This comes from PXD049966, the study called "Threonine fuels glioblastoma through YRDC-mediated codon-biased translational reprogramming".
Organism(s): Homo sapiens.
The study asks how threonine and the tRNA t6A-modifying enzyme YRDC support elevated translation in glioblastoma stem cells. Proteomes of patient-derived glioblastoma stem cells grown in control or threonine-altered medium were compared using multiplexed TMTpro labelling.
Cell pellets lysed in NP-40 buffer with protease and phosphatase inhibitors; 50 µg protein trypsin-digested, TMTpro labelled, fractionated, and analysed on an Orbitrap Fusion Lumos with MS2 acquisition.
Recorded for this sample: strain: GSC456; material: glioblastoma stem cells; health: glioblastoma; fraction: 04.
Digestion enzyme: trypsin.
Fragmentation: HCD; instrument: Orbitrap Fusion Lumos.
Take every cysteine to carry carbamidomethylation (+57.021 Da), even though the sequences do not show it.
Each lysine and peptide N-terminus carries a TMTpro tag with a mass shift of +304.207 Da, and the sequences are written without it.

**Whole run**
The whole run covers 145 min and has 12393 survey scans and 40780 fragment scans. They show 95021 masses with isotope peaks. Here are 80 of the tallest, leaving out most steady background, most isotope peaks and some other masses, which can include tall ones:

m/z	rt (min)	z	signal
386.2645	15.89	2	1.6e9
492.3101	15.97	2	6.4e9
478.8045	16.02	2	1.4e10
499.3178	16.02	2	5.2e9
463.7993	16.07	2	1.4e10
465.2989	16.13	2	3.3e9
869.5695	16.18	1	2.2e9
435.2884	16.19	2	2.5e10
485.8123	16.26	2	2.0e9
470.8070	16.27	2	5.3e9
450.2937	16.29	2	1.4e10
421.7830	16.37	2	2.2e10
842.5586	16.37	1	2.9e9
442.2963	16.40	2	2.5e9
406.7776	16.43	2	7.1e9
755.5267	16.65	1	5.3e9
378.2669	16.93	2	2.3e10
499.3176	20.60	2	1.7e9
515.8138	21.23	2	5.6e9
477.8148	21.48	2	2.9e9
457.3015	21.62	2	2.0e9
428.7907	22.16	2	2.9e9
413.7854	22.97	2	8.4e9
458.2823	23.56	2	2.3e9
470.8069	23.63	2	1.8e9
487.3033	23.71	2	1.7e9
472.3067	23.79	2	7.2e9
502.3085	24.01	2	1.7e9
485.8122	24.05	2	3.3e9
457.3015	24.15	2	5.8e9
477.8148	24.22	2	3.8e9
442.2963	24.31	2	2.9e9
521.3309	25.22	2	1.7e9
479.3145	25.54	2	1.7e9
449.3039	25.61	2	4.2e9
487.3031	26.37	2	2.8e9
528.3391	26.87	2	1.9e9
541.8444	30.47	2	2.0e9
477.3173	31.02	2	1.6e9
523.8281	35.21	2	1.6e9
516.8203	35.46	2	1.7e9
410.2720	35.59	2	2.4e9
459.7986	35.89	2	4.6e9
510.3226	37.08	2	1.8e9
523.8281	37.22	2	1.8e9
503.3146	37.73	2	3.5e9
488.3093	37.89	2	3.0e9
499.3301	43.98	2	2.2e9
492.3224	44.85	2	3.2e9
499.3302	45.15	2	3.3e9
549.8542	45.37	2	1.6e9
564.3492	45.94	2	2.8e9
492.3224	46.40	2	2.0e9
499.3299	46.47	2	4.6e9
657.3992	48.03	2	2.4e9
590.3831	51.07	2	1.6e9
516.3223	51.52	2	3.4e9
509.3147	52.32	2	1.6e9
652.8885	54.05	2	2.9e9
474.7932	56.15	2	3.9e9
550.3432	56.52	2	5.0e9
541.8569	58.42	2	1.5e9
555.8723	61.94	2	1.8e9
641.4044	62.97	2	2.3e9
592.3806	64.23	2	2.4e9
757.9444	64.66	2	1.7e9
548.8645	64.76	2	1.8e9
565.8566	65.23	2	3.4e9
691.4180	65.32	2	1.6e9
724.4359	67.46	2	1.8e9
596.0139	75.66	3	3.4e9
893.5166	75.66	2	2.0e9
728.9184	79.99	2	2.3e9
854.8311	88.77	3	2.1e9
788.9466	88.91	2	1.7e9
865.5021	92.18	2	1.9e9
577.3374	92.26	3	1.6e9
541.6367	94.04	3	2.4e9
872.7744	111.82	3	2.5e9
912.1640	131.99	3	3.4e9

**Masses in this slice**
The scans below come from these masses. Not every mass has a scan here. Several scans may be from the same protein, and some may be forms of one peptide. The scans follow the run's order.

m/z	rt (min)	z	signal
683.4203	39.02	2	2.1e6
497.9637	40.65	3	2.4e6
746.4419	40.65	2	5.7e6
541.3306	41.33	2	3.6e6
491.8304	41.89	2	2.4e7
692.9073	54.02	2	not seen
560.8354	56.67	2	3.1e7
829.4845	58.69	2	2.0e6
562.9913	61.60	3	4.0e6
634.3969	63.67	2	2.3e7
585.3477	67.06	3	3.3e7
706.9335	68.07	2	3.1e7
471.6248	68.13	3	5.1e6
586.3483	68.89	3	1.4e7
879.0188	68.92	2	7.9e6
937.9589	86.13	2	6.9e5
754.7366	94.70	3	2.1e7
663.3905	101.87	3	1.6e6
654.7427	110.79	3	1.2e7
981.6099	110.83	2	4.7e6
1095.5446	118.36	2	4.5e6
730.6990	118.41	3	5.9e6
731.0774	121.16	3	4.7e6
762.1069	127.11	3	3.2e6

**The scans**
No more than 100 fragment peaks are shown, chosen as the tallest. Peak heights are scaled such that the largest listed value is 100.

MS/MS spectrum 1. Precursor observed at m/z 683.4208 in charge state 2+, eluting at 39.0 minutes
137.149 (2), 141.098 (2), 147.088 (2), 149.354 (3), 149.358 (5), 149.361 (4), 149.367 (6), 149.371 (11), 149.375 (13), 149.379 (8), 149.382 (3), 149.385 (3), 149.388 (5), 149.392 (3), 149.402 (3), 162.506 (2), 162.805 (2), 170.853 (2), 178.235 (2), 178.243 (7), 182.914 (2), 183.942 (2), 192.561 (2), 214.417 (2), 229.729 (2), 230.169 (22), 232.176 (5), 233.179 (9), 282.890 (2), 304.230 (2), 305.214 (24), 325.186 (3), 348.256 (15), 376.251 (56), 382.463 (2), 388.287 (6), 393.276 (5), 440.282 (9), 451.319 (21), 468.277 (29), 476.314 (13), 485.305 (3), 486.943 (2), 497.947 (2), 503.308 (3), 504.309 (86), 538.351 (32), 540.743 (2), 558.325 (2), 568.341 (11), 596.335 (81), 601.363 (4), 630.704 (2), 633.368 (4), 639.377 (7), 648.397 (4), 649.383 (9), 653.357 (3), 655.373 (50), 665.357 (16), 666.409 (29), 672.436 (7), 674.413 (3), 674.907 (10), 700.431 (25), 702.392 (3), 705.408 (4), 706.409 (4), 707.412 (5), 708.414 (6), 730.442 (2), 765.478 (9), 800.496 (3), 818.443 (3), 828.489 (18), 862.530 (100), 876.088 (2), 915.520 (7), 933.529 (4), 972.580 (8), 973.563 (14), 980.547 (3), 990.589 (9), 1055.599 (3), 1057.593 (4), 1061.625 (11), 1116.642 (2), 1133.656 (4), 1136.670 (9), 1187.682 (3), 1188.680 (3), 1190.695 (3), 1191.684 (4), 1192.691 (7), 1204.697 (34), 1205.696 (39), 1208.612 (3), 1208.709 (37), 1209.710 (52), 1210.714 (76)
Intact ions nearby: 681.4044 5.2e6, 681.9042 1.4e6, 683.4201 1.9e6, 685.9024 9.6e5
ID: AQPVQSK
Match probability: 99%
Protein: PDZ and LIM domain protein 7 (PDLIM7, Q9NR12)
Fragment annotation:
305.21,cleaved tag
325.19,QPV internal
348.26,a1
376.25,b1
451.32,y1
476.31,a2
504.31,b2
538.35,y2
601.36,b3
648.40,y3-H2O
649.38,y3-NH3
666.41,y3
672.44,a4
674.41,precursor-H2O²⁺
674.91,precursor-NH3²⁺
700.43,b4
765.48,y4
800.50,a5
828.49,b5
862.53,y5
915.52,b6
972.58,y6-H2O
973.56,y6-NH3
990.59,y6

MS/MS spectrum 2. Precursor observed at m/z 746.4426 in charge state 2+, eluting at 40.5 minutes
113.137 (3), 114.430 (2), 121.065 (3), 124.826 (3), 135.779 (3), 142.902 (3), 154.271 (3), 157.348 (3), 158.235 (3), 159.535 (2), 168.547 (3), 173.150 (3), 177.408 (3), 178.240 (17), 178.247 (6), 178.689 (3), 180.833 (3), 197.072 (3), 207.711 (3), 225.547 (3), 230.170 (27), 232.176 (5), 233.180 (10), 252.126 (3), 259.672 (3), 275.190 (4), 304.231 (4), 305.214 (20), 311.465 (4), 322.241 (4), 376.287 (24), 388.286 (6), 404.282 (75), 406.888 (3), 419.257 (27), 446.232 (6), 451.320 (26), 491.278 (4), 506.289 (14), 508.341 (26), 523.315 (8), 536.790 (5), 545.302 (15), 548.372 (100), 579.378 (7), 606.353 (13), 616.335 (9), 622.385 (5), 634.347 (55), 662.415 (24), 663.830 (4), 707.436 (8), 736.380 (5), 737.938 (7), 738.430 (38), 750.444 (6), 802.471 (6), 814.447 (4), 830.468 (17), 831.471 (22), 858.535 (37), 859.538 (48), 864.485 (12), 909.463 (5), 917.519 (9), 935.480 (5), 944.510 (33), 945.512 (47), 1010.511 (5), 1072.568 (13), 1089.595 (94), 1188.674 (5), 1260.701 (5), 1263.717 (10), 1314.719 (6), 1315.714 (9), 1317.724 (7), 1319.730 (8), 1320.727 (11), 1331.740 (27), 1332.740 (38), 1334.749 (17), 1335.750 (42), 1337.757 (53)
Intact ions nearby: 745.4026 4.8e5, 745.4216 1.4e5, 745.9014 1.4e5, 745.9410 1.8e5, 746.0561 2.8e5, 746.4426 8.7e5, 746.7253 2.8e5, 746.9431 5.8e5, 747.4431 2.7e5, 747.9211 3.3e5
ID: NSQPVNPK
Match probability: 99%
Protein: GPI inositol-deacylase (PGAP1, Q75T13)
Fragment annotation:
305.21,cleaved tag
419.26,b1
451.32,y1
506.29,b2
548.37,y2
606.35,a3
616.34,b3-H2O
634.35,b3
662.42,y3
802.47,a5
830.47,b5
858.54,y5
944.51,b6

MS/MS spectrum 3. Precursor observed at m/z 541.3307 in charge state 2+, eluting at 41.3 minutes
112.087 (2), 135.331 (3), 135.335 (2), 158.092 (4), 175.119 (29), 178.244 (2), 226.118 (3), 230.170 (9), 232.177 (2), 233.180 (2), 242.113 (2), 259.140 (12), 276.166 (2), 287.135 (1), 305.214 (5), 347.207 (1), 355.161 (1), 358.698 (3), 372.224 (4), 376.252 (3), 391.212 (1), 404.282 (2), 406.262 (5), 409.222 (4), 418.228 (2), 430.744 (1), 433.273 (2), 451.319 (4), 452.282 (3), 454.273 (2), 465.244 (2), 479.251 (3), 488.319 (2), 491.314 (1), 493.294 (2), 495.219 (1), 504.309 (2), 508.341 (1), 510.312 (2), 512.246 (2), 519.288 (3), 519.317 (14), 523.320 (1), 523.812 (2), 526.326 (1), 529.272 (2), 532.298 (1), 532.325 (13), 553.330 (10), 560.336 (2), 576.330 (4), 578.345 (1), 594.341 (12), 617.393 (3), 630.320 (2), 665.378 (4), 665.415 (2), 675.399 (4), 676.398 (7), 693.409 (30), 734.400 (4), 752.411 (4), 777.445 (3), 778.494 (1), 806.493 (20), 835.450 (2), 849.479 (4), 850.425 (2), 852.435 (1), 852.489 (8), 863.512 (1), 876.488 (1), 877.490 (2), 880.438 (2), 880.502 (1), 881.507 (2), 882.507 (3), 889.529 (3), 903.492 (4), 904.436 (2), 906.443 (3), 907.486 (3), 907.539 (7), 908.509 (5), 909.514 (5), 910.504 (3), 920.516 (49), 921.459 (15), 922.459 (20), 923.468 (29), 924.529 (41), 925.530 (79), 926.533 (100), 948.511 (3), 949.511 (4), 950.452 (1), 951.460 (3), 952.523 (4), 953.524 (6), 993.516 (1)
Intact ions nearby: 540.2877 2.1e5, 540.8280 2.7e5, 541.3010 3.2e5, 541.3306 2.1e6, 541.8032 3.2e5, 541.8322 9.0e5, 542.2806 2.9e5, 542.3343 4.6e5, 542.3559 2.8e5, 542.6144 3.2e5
ID: TSTVLTR
Match probability: 99%
Protein: PDZ and LIM domain protein 7 (PDLIM7, Q9NR12)
Fragment annotation:
112.09,imm(R-NH3)
158.09,y1-NH3
175.12,y1
259.14,y2-NH3
276.17,y2
305.21,cleaved tag
372.22,y3-NH3
406.26,b1
488.32,y4
493.29,b2
532.33,precursor-H2O²⁺
576.33,b3-H2O
594.34,b3
665.42,a4
675.40,b4-H2O
676.40,y6
693.41,b4
778.49,a5
806.49,b5
889.53,b6-H2O
907.54,b6

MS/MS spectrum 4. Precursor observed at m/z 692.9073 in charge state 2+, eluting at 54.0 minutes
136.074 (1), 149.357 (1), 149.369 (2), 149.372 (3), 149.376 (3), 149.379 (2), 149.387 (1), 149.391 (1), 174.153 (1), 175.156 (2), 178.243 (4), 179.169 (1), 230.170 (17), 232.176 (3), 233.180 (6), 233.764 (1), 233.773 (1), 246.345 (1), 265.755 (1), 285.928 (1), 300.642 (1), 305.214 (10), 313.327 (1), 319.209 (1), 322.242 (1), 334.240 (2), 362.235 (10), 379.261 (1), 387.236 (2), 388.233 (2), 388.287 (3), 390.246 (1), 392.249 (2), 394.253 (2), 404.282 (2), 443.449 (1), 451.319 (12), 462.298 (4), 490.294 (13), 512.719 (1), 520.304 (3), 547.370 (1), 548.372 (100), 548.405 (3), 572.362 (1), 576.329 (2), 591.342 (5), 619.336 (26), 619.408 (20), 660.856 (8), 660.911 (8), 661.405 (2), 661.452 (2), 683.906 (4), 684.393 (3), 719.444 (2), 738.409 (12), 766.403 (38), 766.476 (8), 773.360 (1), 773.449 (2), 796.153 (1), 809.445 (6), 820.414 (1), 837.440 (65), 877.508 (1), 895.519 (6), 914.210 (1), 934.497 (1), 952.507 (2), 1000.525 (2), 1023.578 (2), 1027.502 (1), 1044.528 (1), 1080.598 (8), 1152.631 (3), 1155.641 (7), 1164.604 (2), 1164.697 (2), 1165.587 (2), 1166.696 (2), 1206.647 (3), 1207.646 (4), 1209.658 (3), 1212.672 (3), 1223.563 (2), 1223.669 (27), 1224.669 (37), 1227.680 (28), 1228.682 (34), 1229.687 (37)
ID: GQEFAPK
Match probability: 99%
Protein: GPI inositol-deacylase (PGAP1, Q75T13)
Fragment annotation:
305.21,cleaved tag
334.24,a1
362.24,b1
451.32,y1
462.30,a2
490.29,b2
548.37,y2
591.34,a3
619.34,b3
619.41,y3
683.91,precursor-H2O²⁺
684.39,precursor-NH3²⁺
738.41,a4
766.40,b4
766.48,y4
809.45,a5
820.41,b5-NH3
837.44,b5
877.51,y5-H2O
895.52,y5
934.50,b6
1023.58,y6

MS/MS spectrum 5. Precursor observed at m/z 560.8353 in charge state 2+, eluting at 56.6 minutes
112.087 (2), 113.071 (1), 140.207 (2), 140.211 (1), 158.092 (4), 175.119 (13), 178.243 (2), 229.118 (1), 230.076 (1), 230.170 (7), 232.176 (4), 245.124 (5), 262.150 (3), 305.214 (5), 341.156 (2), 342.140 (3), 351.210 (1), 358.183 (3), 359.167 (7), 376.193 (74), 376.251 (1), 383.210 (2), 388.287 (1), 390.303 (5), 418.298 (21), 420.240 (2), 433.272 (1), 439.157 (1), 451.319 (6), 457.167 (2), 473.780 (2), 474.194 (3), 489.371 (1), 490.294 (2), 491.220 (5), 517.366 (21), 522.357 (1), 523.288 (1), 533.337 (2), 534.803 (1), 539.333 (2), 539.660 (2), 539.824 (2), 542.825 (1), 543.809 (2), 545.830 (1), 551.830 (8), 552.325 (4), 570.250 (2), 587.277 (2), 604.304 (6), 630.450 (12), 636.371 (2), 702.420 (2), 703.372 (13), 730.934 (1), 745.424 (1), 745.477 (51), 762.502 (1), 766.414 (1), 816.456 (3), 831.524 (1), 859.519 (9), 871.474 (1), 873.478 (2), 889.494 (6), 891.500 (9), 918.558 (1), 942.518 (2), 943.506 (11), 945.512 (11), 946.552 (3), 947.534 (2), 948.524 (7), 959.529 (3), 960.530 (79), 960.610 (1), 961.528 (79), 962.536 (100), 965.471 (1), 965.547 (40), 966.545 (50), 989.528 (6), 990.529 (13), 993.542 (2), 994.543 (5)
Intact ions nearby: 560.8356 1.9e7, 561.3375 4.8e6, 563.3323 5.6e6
ID: LVLDNSR
Match probability: 99%
Protein: Acidic leucine-rich nuclear phosphoprotein 32 family member A (ANP32A, P39687) (or a close relative)
Fragment annotation:
112.09,imm(R-NH3)
158.09,y1-NH3
175.12,y1
245.12,y2-NH3
262.15,y2
305.21,cleaved tag
358.18,y3-H2O
359.17,y3-NH3
376.19,y3
390.30,a1
418.30,b1
474.19,y4-NH3
489.37,a2
491.22,y4
517.37,b2
551.83,precursor-H2O²⁺
552.33,precursor-NH3²⁺
587.28,y5-NH3
604.30,y5
630.45,b3
703.37,y6
745.48,b4
831.52,a5
859.52,b5
918.56,a6
946.55,b6

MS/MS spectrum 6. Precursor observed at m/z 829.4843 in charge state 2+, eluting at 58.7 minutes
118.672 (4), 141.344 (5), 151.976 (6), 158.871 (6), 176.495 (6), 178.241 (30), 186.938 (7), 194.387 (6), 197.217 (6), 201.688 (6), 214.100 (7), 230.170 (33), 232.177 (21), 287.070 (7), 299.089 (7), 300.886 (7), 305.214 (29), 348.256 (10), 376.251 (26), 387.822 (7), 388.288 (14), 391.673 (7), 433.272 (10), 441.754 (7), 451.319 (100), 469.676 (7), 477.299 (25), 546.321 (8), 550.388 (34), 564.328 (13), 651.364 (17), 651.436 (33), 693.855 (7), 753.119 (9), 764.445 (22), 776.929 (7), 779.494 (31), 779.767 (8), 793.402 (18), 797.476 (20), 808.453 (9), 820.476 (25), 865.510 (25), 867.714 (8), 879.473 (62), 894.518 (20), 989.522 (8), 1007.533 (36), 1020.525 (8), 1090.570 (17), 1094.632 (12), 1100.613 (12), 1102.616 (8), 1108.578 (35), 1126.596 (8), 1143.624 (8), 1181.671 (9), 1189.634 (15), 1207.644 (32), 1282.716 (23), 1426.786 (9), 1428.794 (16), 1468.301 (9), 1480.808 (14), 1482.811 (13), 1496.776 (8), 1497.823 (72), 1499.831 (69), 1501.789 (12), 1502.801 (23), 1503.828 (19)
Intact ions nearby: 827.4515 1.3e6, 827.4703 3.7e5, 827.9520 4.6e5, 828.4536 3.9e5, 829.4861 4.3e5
ID: ATSSLDQTVK
Match probability: 99%
Protein: WD repeat-containing protein 18 (WDR18, Q9BV38)
Fragment annotation:
305.21,cleaved tag
348.26,a1
376.25,b1
451.32,y1
477.30,b2
546.32,b3-H2O
550.39,y2
564.33,b3
651.36,b4
651.44,y3
764.45,b5
779.49,y4
820.48,precursor-H2O²⁺
879.47,b6
894.52,y5
989.52,b7-H2O
1007.53,b7
1090.57,b8-H2O
1094.63,y7
1108.58,b8
1181.67,y8
1189.63,b9-H2O
1207.64,b9
1282.72,y9

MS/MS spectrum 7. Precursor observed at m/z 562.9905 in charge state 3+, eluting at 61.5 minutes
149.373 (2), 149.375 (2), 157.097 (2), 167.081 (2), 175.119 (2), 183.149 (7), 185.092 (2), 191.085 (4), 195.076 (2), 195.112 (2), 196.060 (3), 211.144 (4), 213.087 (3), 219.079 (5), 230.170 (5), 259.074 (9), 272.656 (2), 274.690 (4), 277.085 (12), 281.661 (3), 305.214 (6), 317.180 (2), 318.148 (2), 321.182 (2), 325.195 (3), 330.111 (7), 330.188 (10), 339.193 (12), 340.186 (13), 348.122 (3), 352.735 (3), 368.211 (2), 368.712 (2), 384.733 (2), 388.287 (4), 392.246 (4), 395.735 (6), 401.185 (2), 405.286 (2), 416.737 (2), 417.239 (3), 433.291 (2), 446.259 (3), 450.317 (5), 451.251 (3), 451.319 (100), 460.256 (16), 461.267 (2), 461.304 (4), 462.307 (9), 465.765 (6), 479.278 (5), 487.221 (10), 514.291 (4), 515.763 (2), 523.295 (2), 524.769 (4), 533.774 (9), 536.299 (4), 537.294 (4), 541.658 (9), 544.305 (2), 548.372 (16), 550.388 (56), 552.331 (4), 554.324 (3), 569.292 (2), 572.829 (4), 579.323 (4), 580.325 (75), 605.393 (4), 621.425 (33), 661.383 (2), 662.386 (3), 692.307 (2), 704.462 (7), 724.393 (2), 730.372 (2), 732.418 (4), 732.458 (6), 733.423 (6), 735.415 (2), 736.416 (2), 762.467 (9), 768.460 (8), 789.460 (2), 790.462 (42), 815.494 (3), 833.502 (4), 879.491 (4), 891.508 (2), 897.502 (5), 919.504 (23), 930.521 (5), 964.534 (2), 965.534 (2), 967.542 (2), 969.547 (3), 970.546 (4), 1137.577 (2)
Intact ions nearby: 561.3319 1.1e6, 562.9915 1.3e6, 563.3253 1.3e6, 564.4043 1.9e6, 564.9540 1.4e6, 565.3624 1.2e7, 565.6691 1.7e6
ID: SSTPIEM[Oxidation]AVK
Match probability: 99%
Protein: CTP synthase 2 (CTPS2, Q9NRF8)
Fragment annotation:
183.15,PI-CO internal
191.09,M[Oxidation]A-CO internal
211.14,PI internal
219.08,M[Oxidation]A internal
259.07,EM[Oxidation]-H2O internal
277.09,EM[Oxidation] internal
305.21,cleaved tag
318.15,M[Oxidation]AV internal
330.11,EM[Oxidation]A-H2O internal
340.19,PIE internal
348.12,EM[Oxidation]A internal
352.74,y4-CH4SO²⁺
384.73,y4²⁺
392.25,b1
451.32,y1
461.27,b2-H2O
479.28,b2
487.22,PIEM[Oxidation] internal
541.66,precursor-CH4SO³⁺
550.39,y2
552.33,a3
554.32,y7²⁺
580.33,b3
621.43,y3
704.46,y4-CH4SO
762.47,a5
768.46,y4
790.46,b5
833.50,y5-CH4SO
879.49,y5-H2O
891.51,a6
897.50,y5
919.50,b6
1137.58,b8

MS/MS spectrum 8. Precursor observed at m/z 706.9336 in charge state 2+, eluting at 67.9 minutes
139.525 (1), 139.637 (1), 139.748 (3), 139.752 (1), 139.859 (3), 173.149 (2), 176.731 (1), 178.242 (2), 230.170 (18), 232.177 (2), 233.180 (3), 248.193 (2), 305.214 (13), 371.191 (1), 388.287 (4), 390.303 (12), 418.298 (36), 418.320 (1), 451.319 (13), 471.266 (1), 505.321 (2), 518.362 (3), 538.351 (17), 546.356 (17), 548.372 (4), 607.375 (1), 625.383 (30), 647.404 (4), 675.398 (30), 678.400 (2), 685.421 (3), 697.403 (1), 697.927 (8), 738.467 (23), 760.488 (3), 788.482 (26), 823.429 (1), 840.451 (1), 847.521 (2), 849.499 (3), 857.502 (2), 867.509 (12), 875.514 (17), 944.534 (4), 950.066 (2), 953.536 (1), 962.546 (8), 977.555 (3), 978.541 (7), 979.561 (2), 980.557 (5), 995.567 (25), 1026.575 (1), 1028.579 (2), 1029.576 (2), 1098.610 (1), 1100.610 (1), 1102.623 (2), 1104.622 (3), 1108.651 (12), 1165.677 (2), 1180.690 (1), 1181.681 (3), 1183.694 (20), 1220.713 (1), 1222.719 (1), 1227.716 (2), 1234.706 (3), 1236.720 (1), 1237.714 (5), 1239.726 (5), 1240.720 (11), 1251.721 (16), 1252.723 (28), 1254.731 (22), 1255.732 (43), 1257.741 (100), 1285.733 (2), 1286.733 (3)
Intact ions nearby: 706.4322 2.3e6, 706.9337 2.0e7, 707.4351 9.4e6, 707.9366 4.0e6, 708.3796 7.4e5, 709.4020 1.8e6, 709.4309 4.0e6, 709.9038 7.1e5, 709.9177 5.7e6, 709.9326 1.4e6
ID: LQELSSK
Match probability: 99%
Protein: Fatty acid synthase (FASN, P49327)
Fragment annotation:
305.21,cleaved tag
371.19,QEL internal
390.30,a1
418.30,b1
451.32,y1
518.36,a2
538.35,y2
546.36,b2
607.38,y3-H2O
625.38,y3
647.40,a3
675.40,b3
697.93,precursor-H2O²⁺
738.47,y4
760.49,a4
788.48,b4
847.52,a5
849.50,y5-H2O
857.50,b5-H2O
867.51,y5
875.51,b5
944.53,b6-H2O
962.55,b6
977.56,y6-H2O
978.54,y6-NH3
995.57,y6

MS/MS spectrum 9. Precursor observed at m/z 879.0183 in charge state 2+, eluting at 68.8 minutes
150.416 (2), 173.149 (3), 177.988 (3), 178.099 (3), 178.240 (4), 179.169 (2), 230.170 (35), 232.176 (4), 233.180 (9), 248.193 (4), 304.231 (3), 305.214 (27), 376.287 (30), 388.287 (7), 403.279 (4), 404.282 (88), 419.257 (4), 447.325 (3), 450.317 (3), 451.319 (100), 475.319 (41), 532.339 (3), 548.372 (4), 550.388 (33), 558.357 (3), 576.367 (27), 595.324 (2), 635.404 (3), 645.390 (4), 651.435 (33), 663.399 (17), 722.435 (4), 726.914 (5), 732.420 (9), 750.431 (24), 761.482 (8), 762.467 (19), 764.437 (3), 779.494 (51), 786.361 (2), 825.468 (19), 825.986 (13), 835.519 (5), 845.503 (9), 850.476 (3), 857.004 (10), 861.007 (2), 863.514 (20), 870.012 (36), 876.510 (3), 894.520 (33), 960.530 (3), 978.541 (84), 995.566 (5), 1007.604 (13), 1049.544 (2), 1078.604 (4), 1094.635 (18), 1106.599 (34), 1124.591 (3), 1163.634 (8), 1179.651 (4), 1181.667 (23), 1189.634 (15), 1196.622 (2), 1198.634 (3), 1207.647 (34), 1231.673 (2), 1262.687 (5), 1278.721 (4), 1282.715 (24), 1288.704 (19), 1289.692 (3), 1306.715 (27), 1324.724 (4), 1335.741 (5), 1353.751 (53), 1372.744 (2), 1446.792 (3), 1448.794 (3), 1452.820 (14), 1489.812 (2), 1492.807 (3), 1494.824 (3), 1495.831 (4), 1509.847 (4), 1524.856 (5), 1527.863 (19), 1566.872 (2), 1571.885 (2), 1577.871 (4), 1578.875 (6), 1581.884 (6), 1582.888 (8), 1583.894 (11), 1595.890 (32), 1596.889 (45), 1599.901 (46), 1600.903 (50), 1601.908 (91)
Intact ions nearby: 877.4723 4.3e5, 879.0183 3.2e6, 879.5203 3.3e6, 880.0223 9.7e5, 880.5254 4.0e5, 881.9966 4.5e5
Compared with scan 6, this peptide measures about 99.07 Da heavier. Shared peaks include scan 6's y1, y2, y3, y4, y5, y7, y8 and y9. Shifted by that mass: scan 6's b1 to 475.32 (b2 here), b2 to 576.37 (b3 here), b3 to 663.40 (b4 here), b4 to 750.43 (b5 here), b5 to 863.51 (b6 here).
ID: VATSSLDQTVK
Match probability: 99%
Protein: WD repeat-containing protein 18 (WDR18, Q9BV38)
Fragment annotation:
305.21,cleaved tag
376.29,a1
404.28,b1
447.33,a2
451.32,y1
475.32,b2
548.37,a3
550.39,y2
558.36,b3-H2O
576.37,b3
635.40,a4
645.39,b4-H2O
651.44,y3
663.40,b4
722.44,a5
732.42,b5-H2O
750.43,b5
761.48,y4-H2O
762.47,y4-NH3
779.49,y4
835.52,a6
845.50,b6-H2O
863.51,b6
870.01,precursor-H2O²⁺
876.51,y5-H2O
894.52,y5
960.53,b7-H2O
978.54,b7
1007.60,y6
1078.60,a8
1094.64,y7
1106.60,b8
1179.65,a9
1181.67,y8
1189.63,b9-H2O
1207.65,b9
1278.72,a10
1282.72,y9
1288.70,b10-H2O
1289.69,b10-NH3
1306.72,b10
1335.74,y10-H2O
1353.75,y10

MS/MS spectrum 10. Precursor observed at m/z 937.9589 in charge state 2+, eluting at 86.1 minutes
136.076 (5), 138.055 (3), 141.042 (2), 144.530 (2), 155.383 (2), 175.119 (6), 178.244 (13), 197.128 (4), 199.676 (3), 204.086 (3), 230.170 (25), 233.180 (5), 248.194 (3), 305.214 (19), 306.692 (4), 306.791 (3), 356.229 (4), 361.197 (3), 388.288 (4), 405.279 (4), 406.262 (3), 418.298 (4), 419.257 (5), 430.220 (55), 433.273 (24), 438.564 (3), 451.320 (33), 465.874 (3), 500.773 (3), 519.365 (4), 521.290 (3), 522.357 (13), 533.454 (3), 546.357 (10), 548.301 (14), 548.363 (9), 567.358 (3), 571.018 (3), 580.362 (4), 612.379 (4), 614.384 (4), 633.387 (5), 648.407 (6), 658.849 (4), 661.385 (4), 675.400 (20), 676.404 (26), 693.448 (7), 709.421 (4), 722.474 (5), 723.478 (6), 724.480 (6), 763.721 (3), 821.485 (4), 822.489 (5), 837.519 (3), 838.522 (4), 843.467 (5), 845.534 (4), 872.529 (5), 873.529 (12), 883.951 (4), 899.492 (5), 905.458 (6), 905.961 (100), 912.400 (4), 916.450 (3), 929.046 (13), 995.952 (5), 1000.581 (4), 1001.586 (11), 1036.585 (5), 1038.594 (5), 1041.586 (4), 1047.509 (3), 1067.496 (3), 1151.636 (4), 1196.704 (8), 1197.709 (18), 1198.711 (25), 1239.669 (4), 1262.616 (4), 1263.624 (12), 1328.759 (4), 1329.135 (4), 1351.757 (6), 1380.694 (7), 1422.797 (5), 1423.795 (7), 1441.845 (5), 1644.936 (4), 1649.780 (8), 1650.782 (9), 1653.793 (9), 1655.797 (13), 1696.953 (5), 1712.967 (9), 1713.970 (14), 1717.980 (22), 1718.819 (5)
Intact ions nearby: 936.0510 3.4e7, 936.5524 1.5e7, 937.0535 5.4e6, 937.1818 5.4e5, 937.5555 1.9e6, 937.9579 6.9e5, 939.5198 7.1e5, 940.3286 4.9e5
ID: unknown

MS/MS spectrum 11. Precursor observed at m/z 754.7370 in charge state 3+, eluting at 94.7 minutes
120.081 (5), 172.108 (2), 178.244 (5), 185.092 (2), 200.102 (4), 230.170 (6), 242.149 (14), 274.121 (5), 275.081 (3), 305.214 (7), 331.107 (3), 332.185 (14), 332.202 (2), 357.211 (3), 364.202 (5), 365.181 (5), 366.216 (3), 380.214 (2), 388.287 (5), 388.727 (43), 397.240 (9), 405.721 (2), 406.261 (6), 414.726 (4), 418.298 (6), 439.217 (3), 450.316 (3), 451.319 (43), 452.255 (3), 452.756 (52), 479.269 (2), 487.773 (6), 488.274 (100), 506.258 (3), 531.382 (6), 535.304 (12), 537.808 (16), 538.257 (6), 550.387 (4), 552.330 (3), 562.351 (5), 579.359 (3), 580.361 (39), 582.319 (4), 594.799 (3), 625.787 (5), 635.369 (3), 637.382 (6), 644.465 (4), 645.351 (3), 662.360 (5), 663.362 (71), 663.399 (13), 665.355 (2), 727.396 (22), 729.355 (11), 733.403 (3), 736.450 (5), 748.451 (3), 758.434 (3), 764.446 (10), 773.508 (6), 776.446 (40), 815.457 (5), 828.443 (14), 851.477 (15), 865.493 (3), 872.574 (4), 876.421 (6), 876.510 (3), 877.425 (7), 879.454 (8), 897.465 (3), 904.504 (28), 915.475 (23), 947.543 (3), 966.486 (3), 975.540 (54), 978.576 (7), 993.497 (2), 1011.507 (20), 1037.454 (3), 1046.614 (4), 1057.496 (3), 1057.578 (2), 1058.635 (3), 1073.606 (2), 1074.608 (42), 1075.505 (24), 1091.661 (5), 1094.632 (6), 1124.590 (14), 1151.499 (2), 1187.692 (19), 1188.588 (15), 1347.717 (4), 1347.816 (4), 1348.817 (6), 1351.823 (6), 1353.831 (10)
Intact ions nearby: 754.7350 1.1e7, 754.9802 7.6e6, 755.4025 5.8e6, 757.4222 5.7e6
ID: TEQLQAVLCSTM[Oxidation]EK
Match probability: 99%
Protein: WD repeat-containing protein 18 (WDR18, Q9BV38)
Fragment annotation:
172.11,QA-CO internal
200.10,QA internal
242.15,QL internal
274.12,LC internal
305.21,cleaved tag
332.20,y3-CH4SO²⁺
364.20,y3²⁺
405.72,y4-H2O²⁺
406.26,b1
414.73,y4²⁺
451.32,y1
506.26,y6-CH4SO²⁺
535.30,b2
538.26,y6²⁺
562.35,y2-H2O
580.36,y2
594.80,y7²⁺
635.37,a3
645.35,b3-H2O
663.36,b3
663.40,y3-CH4SO
727.40,y3
733.40,precursor-CH4SO³⁺
748.45,a4
758.43,b4-H2O
764.45,y4-CH4SO
776.45,b4
828.44,y4
851.48,y5-CH4SO
876.51,a5
897.47,y5-H2O
904.50,b5
915.48,y5
947.54,a6
975.54,b6
1011.51,y6-CH4SO
1046.61,a7
1057.50,y6-H2O
1057.58,b7-NH3
1074.61,b7
1075.51,y6
1124.59,y7-CH4SO
1187.69,b8
1188.59,y7
1347.72,b9

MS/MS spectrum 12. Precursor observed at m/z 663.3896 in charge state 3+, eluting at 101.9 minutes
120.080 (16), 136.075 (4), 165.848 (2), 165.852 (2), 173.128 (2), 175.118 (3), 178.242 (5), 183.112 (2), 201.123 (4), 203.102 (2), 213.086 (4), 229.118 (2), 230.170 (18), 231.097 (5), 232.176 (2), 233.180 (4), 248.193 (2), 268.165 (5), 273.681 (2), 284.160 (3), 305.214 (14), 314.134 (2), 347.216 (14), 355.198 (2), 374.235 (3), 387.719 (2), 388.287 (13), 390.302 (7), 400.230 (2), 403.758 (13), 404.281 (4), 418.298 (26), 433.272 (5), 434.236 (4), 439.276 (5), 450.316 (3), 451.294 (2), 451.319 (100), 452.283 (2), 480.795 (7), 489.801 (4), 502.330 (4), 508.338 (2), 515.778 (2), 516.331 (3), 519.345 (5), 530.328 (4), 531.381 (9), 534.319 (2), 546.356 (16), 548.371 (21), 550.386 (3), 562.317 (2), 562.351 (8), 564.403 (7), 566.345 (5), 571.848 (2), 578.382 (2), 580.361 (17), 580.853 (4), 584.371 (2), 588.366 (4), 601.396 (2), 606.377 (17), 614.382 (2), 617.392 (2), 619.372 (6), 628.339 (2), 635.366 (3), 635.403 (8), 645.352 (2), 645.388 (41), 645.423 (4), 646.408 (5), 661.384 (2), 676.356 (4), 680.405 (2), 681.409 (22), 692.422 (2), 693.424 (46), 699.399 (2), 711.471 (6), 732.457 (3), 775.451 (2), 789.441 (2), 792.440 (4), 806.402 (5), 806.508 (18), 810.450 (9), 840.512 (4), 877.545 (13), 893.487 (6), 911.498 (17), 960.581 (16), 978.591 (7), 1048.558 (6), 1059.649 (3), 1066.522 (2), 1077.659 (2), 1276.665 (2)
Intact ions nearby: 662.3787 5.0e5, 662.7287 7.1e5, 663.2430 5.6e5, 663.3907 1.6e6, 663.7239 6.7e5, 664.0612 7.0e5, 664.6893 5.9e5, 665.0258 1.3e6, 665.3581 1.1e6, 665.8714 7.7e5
ID: QLFIATVTETEK
Match probability: 99%
Protein: Zinc-regulated GTPase metalloprotein activator 1A (ZNG1A, Q9BRT8) (or a close relative)
Fragment annotation:
120.08,imm(F)
173.13,TV-CO internal
183.11,TV-H2O internal
201.12,TV internal
203.10,TE-CO internal
213.09,TE-H2O internal
231.10,TE internal
305.21,cleaved tag
433.27,b1
451.32,y1
546.36,b2
562.35,y2-H2O
580.36,y2
681.41,y3
693.42,b3
792.44,y4-H2O
806.51,b4
810.45,y4
877.55,b5
893.49,y5-H2O
911.50,y5
960.58,b6-H2O
978.59,b6
1059.65,b7-H2O
1077.66,b7

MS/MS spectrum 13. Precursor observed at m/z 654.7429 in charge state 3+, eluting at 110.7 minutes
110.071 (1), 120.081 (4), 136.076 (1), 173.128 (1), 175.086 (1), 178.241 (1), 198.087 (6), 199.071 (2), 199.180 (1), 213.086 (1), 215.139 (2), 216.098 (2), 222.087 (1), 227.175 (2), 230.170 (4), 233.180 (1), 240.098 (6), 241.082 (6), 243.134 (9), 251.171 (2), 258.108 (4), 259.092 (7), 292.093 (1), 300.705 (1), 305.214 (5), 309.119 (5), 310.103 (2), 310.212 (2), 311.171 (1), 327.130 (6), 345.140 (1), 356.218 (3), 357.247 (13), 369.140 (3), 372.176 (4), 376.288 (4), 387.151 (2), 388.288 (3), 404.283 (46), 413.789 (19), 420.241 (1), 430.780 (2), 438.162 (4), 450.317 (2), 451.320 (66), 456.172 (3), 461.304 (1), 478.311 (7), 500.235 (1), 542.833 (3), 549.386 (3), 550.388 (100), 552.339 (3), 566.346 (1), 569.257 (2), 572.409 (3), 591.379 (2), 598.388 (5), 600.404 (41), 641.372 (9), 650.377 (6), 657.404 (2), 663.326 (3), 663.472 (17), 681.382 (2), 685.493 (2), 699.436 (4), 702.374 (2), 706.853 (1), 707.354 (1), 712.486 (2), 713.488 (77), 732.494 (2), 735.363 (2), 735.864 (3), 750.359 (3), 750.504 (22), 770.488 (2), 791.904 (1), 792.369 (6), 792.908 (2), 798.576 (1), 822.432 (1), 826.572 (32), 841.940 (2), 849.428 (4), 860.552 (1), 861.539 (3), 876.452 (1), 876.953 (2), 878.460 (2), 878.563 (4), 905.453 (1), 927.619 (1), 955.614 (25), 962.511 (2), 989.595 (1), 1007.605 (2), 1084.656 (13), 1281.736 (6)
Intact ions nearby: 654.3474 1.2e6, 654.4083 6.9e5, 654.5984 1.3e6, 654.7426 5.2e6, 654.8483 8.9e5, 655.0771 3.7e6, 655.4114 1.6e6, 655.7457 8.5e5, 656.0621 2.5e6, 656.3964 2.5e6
ID: VPVLLEEQSIVK
Match probability: 99%
Protein: CTP synthase 2 (CTPS2, Q9NRF8)
Fragment annotation:
198.09,QS-H2O internal
199.18,LL-CO internal
215.14,LE-CO internal
216.10,QS internal
227.18,LL internal
240.10,EQ-H2O internal
241.08,EE-H2O internal
243.13,LE internal
258.11,EQ internal
259.09,EE internal
305.21,cleaved tag
310.21,PVL internal
327.13,EQS-H2O internal
345.14,EQS internal
356.22,LLE internal
369.14,EEQ-H2O internal
372.18,LEE internal
376.29,a1
387.15,EEQ internal
404.28,b1
430.78,y5-H2O²⁺
451.32,y1
500.24,LEEQ internal
550.39,y2
552.34,PVLLE internal
572.41,a3
600.40,b3
663.47,y3
681.38,PVLLEE internal
685.49,a4
713.49,b4
732.49,y4-H2O
750.50,y4
798.58,a5
826.57,b5
860.55,y5-H2O
861.54,y5-NH3
878.56,y5
927.62,a6
955.61,b6
989.60,y6-H2O
1007.61,y6
1084.66,b7
1281.74,b9-H2O

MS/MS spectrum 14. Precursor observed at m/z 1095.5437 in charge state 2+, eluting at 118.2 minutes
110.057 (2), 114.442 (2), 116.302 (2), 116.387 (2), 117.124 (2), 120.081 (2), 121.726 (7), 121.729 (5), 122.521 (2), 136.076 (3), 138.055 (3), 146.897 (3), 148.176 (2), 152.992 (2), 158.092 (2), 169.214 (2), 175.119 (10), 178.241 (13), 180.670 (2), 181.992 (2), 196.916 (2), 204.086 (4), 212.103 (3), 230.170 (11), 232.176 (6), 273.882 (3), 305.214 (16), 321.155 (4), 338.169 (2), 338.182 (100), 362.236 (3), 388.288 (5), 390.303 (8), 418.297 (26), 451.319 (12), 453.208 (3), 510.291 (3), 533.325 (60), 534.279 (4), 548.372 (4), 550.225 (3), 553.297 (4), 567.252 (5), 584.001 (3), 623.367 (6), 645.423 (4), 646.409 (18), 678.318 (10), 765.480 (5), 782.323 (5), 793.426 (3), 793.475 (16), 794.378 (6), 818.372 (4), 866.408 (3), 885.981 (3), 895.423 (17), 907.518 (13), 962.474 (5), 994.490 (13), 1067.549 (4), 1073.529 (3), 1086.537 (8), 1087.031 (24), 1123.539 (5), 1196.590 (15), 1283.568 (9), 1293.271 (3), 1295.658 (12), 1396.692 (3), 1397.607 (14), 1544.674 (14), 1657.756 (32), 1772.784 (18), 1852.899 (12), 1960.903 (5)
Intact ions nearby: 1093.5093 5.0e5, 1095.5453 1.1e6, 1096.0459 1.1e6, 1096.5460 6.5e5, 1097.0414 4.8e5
ID: LDLFNCEVTNLNDYR
Match probability: 99%
Protein: Acidic leucine-rich nuclear phosphoprotein 32 family member A (ANP32A, P39687) (or a close relative)
Fragment annotation:
120.08,imm(F)
136.08,imm(Y)
158.09,y1-NH3
175.12,y1
305.21,cleaved tag
321.16,y2-NH3
338.18,y2
390.30,a1
418.30,b1
453.21,y3
533.33,b2
550.23,y4-NH3
567.25,y4
646.41,b3
765.48,a4
793.48,b4
794.38,y6
895.42,y7
907.52,b5
994.49,y8
1067.55,b6
1086.54,precursor-H2O²⁺
1087.03,precursor-NH3²⁺
1123.54,y9
1196.59,b7
1283.57,y10
1295.66,b8
1397.61,y11
1544.67,y12
1657.76,y13
1772.78,y14
1852.90,b13

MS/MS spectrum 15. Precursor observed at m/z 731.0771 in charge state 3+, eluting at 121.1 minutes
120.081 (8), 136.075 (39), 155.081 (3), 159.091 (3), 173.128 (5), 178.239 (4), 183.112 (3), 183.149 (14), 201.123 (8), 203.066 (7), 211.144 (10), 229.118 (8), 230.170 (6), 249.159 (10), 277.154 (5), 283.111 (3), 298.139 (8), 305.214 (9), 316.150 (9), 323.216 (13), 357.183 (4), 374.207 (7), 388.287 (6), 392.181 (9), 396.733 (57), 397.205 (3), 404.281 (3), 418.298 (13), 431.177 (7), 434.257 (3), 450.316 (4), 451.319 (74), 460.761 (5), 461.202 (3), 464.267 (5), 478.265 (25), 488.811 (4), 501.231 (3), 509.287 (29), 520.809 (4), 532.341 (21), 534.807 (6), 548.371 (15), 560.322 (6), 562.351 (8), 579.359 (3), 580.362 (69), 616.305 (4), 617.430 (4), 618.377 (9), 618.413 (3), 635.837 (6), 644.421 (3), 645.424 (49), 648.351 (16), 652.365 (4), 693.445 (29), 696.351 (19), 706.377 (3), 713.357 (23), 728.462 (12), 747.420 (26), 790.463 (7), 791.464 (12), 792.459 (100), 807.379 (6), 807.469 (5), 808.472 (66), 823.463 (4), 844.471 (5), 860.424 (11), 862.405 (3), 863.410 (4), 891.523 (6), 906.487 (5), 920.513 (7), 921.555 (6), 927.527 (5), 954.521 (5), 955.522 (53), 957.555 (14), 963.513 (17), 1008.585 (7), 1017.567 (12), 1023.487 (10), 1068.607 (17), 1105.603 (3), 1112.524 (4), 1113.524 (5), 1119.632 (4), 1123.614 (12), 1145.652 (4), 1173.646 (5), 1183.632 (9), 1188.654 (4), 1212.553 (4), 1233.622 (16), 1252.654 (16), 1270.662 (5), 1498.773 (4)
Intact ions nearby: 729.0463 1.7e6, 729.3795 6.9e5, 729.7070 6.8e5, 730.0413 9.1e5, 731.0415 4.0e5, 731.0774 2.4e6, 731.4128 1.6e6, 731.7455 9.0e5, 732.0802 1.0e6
ID: LNLM[Oxidation]YIDSIDLEK
Match probability: 99%
Protein: CTP synthase 2 (CTPS2, Q9NRF8)
Fragment annotation:
136.08,imm(Y)
173.13,SI-CO internal
183.11,SI-H2O internal
201.12,SI internal
203.07,DS internal
229.12,ID internal
249.16,YI-CO internal
277.15,YI internal
298.14,IDS-H2O internal
305.21,cleaved tag
316.15,IDS internal
392.18,YID internal
418.30,b1
431.18,DSID internal
451.32,y1
532.34,b2
562.35,y2-H2O
580.36,y2
617.43,a3
645.42,b3
693.45,y3
728.46,b4-CH4SO
790.46,y4-H2O
792.46,b4
808.47,y4
891.52,b5-CH4SO
921.56,y5
927.53,a5
955.52,b5
1008.59,y6
1068.61,b6
1105.60,y7-H2O
1119.63,b7-CH4SO
1123.61,y7
1183.63,b7
1252.65,b8-H2O
1270.66,b8
1498.77,b10

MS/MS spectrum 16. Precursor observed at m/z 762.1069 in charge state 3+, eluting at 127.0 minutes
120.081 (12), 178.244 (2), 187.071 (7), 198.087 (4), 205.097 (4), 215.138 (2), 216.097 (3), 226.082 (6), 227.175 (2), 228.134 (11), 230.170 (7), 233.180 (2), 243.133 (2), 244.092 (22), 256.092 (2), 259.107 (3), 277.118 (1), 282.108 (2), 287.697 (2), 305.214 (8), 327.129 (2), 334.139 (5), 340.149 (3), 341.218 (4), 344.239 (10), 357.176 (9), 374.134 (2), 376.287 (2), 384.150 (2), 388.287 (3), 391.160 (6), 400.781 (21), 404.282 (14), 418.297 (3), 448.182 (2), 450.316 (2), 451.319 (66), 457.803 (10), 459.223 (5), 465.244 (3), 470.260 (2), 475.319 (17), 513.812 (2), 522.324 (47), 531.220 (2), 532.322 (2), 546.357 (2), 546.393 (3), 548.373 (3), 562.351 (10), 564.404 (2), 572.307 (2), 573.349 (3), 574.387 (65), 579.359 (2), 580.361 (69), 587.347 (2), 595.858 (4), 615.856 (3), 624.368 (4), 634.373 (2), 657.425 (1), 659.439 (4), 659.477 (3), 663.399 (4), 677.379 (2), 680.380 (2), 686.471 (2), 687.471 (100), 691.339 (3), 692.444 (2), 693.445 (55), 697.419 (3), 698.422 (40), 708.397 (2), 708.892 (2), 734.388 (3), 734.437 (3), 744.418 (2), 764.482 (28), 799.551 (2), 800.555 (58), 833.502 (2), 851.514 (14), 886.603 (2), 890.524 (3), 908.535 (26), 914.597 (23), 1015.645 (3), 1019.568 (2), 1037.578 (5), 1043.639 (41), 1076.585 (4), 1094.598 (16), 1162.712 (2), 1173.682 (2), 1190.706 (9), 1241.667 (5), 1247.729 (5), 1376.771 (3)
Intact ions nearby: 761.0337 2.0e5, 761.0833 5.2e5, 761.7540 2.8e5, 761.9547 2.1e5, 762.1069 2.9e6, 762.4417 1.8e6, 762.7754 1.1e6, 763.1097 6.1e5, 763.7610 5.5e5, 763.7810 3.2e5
ID: VAVILNEFGEGSALEK
Match probability: 99%
Protein: Zinc-regulated GTPase metalloprotein activator 1A (ZNG1A, Q9BRT8) (or a close relative)
Fragment annotation:
120.08,imm(F)
187.07,GE internal
198.09,GSA-H2O internal
205.10,FG internal
215.14,LE-CO internal
216.10,GSA internal
226.08,NE-H2O internal
227.18,IL internal
228.13,LN internal
243.13,LE internal
244.09,NE internal
259.11,EF-H2O internal
277.12,EF internal
305.21,cleaved tag
334.14,EFG internal
341.22,ILN internal
357.18,LNE internal
376.29,a1
391.16,NEF internal
404.28,b1
448.18,NEFG internal
451.32,y1
470.26,ILNE internal
475.32,b2
546.39,a3
562.35,y2-H2O
574.39,b3
580.36,y2
659.48,a4
687.47,b4
693.45,y3
764.48,y4
800.56,b5
833.50,y5-H2O
851.51,y5
886.60,a6
890.52,y6-H2O
908.54,y6
914.60,b6
1015.65,a7
1019.57,y7-H2O
1037.58,y7
1043.64,b7
1076.59,y8-H2O
1094.60,y8
1162.71,a8
1173.68,b8-NH3
1190.71,b8
1241.67,y9
1247.73,b9
1376.77,b10

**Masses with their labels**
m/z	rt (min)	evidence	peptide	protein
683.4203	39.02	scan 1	AQPVQSK	PDLIM7
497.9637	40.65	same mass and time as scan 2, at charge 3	NSQPVNPK	PGAP1
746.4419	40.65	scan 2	NSQPVNPK	PGAP1
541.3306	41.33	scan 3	TSTVLTR	PDLIM7
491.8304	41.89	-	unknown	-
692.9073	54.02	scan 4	GQEFAPK	PGAP1
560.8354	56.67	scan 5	LVLDNSR	ANP32A (or a close relative)
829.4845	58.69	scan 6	ATSSLDQTVK	WDR18
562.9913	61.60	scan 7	SSTPIEM[Oxidation]AVK	CTPS2
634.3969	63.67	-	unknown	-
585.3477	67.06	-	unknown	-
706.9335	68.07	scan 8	LQELSSK	FASN
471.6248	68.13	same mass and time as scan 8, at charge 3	LQELSSK	FASN
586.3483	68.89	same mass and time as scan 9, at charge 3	VATSSLDQTVK	WDR18
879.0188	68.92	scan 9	VATSSLDQTVK	WDR18
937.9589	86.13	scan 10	unknown	-
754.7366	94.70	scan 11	TEQLQAVLCSTM[Oxidation]EK	WDR18
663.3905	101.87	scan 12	QLFIATVTETEK	ZNG1A (or a close relative)
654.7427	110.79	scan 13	VPVLLEEQSIVK	CTPS2
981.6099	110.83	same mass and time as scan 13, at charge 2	VPVLLEEQSIVK	CTPS2
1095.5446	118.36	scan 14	LDLFNCEVTNLNDYR	ANP32A (or a close relative)
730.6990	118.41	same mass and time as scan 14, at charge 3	LDLFNCEVTNLNDYR	ANP32A (or a close relative)
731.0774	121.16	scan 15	LNLM[Oxidation]YIDSIDLEK	CTPS2
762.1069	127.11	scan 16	VAVILNEFGEGSALEK	ZNG1A (or a close relative)

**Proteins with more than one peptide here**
- Scans 1 and 3: 2 peptides of PDZ and LIM domain protein 7 (PDLIM7, Q9NR12). These scans cover residues 84-90 and 239-245 of its 457 residues.
- Scans 2 and 4: 2 peptides of GPI inositol-deacylase (PGAP1, Q75T13). These scans cover residues 160-166 and 775-782 of its 922 residues.
- Scans 5 and 14: 2 peptides of Acidic leucine-rich nuclear phosphoprotein 32 family member A (ANP32A, P39687). These scans cover residues 22-28 and 118-132 of its 249 residues. Each could also come from a close relative.
- Scans 6, 9 and 11: 3 peptides of WD repeat-containing protein 18 (WDR18, Q9BV38). These scans cover residues 189-199 and 376-389 of its 432 residues.
- Scans 7, 13 and 15: 3 peptides of CTP synthase 2 (CTPS2, Q9NRF8). These scans cover residues 218-227, 253-264 and 332-344 of its 586 residues.
- Scans 12 and 16: 2 peptides of Zinc-regulated GTPase metalloprotein activator 1A (ZNG1A, Q9BRT8). These scans cover residues 71-86 and 371-382 of its 395 residues. Each could also come from a close relative.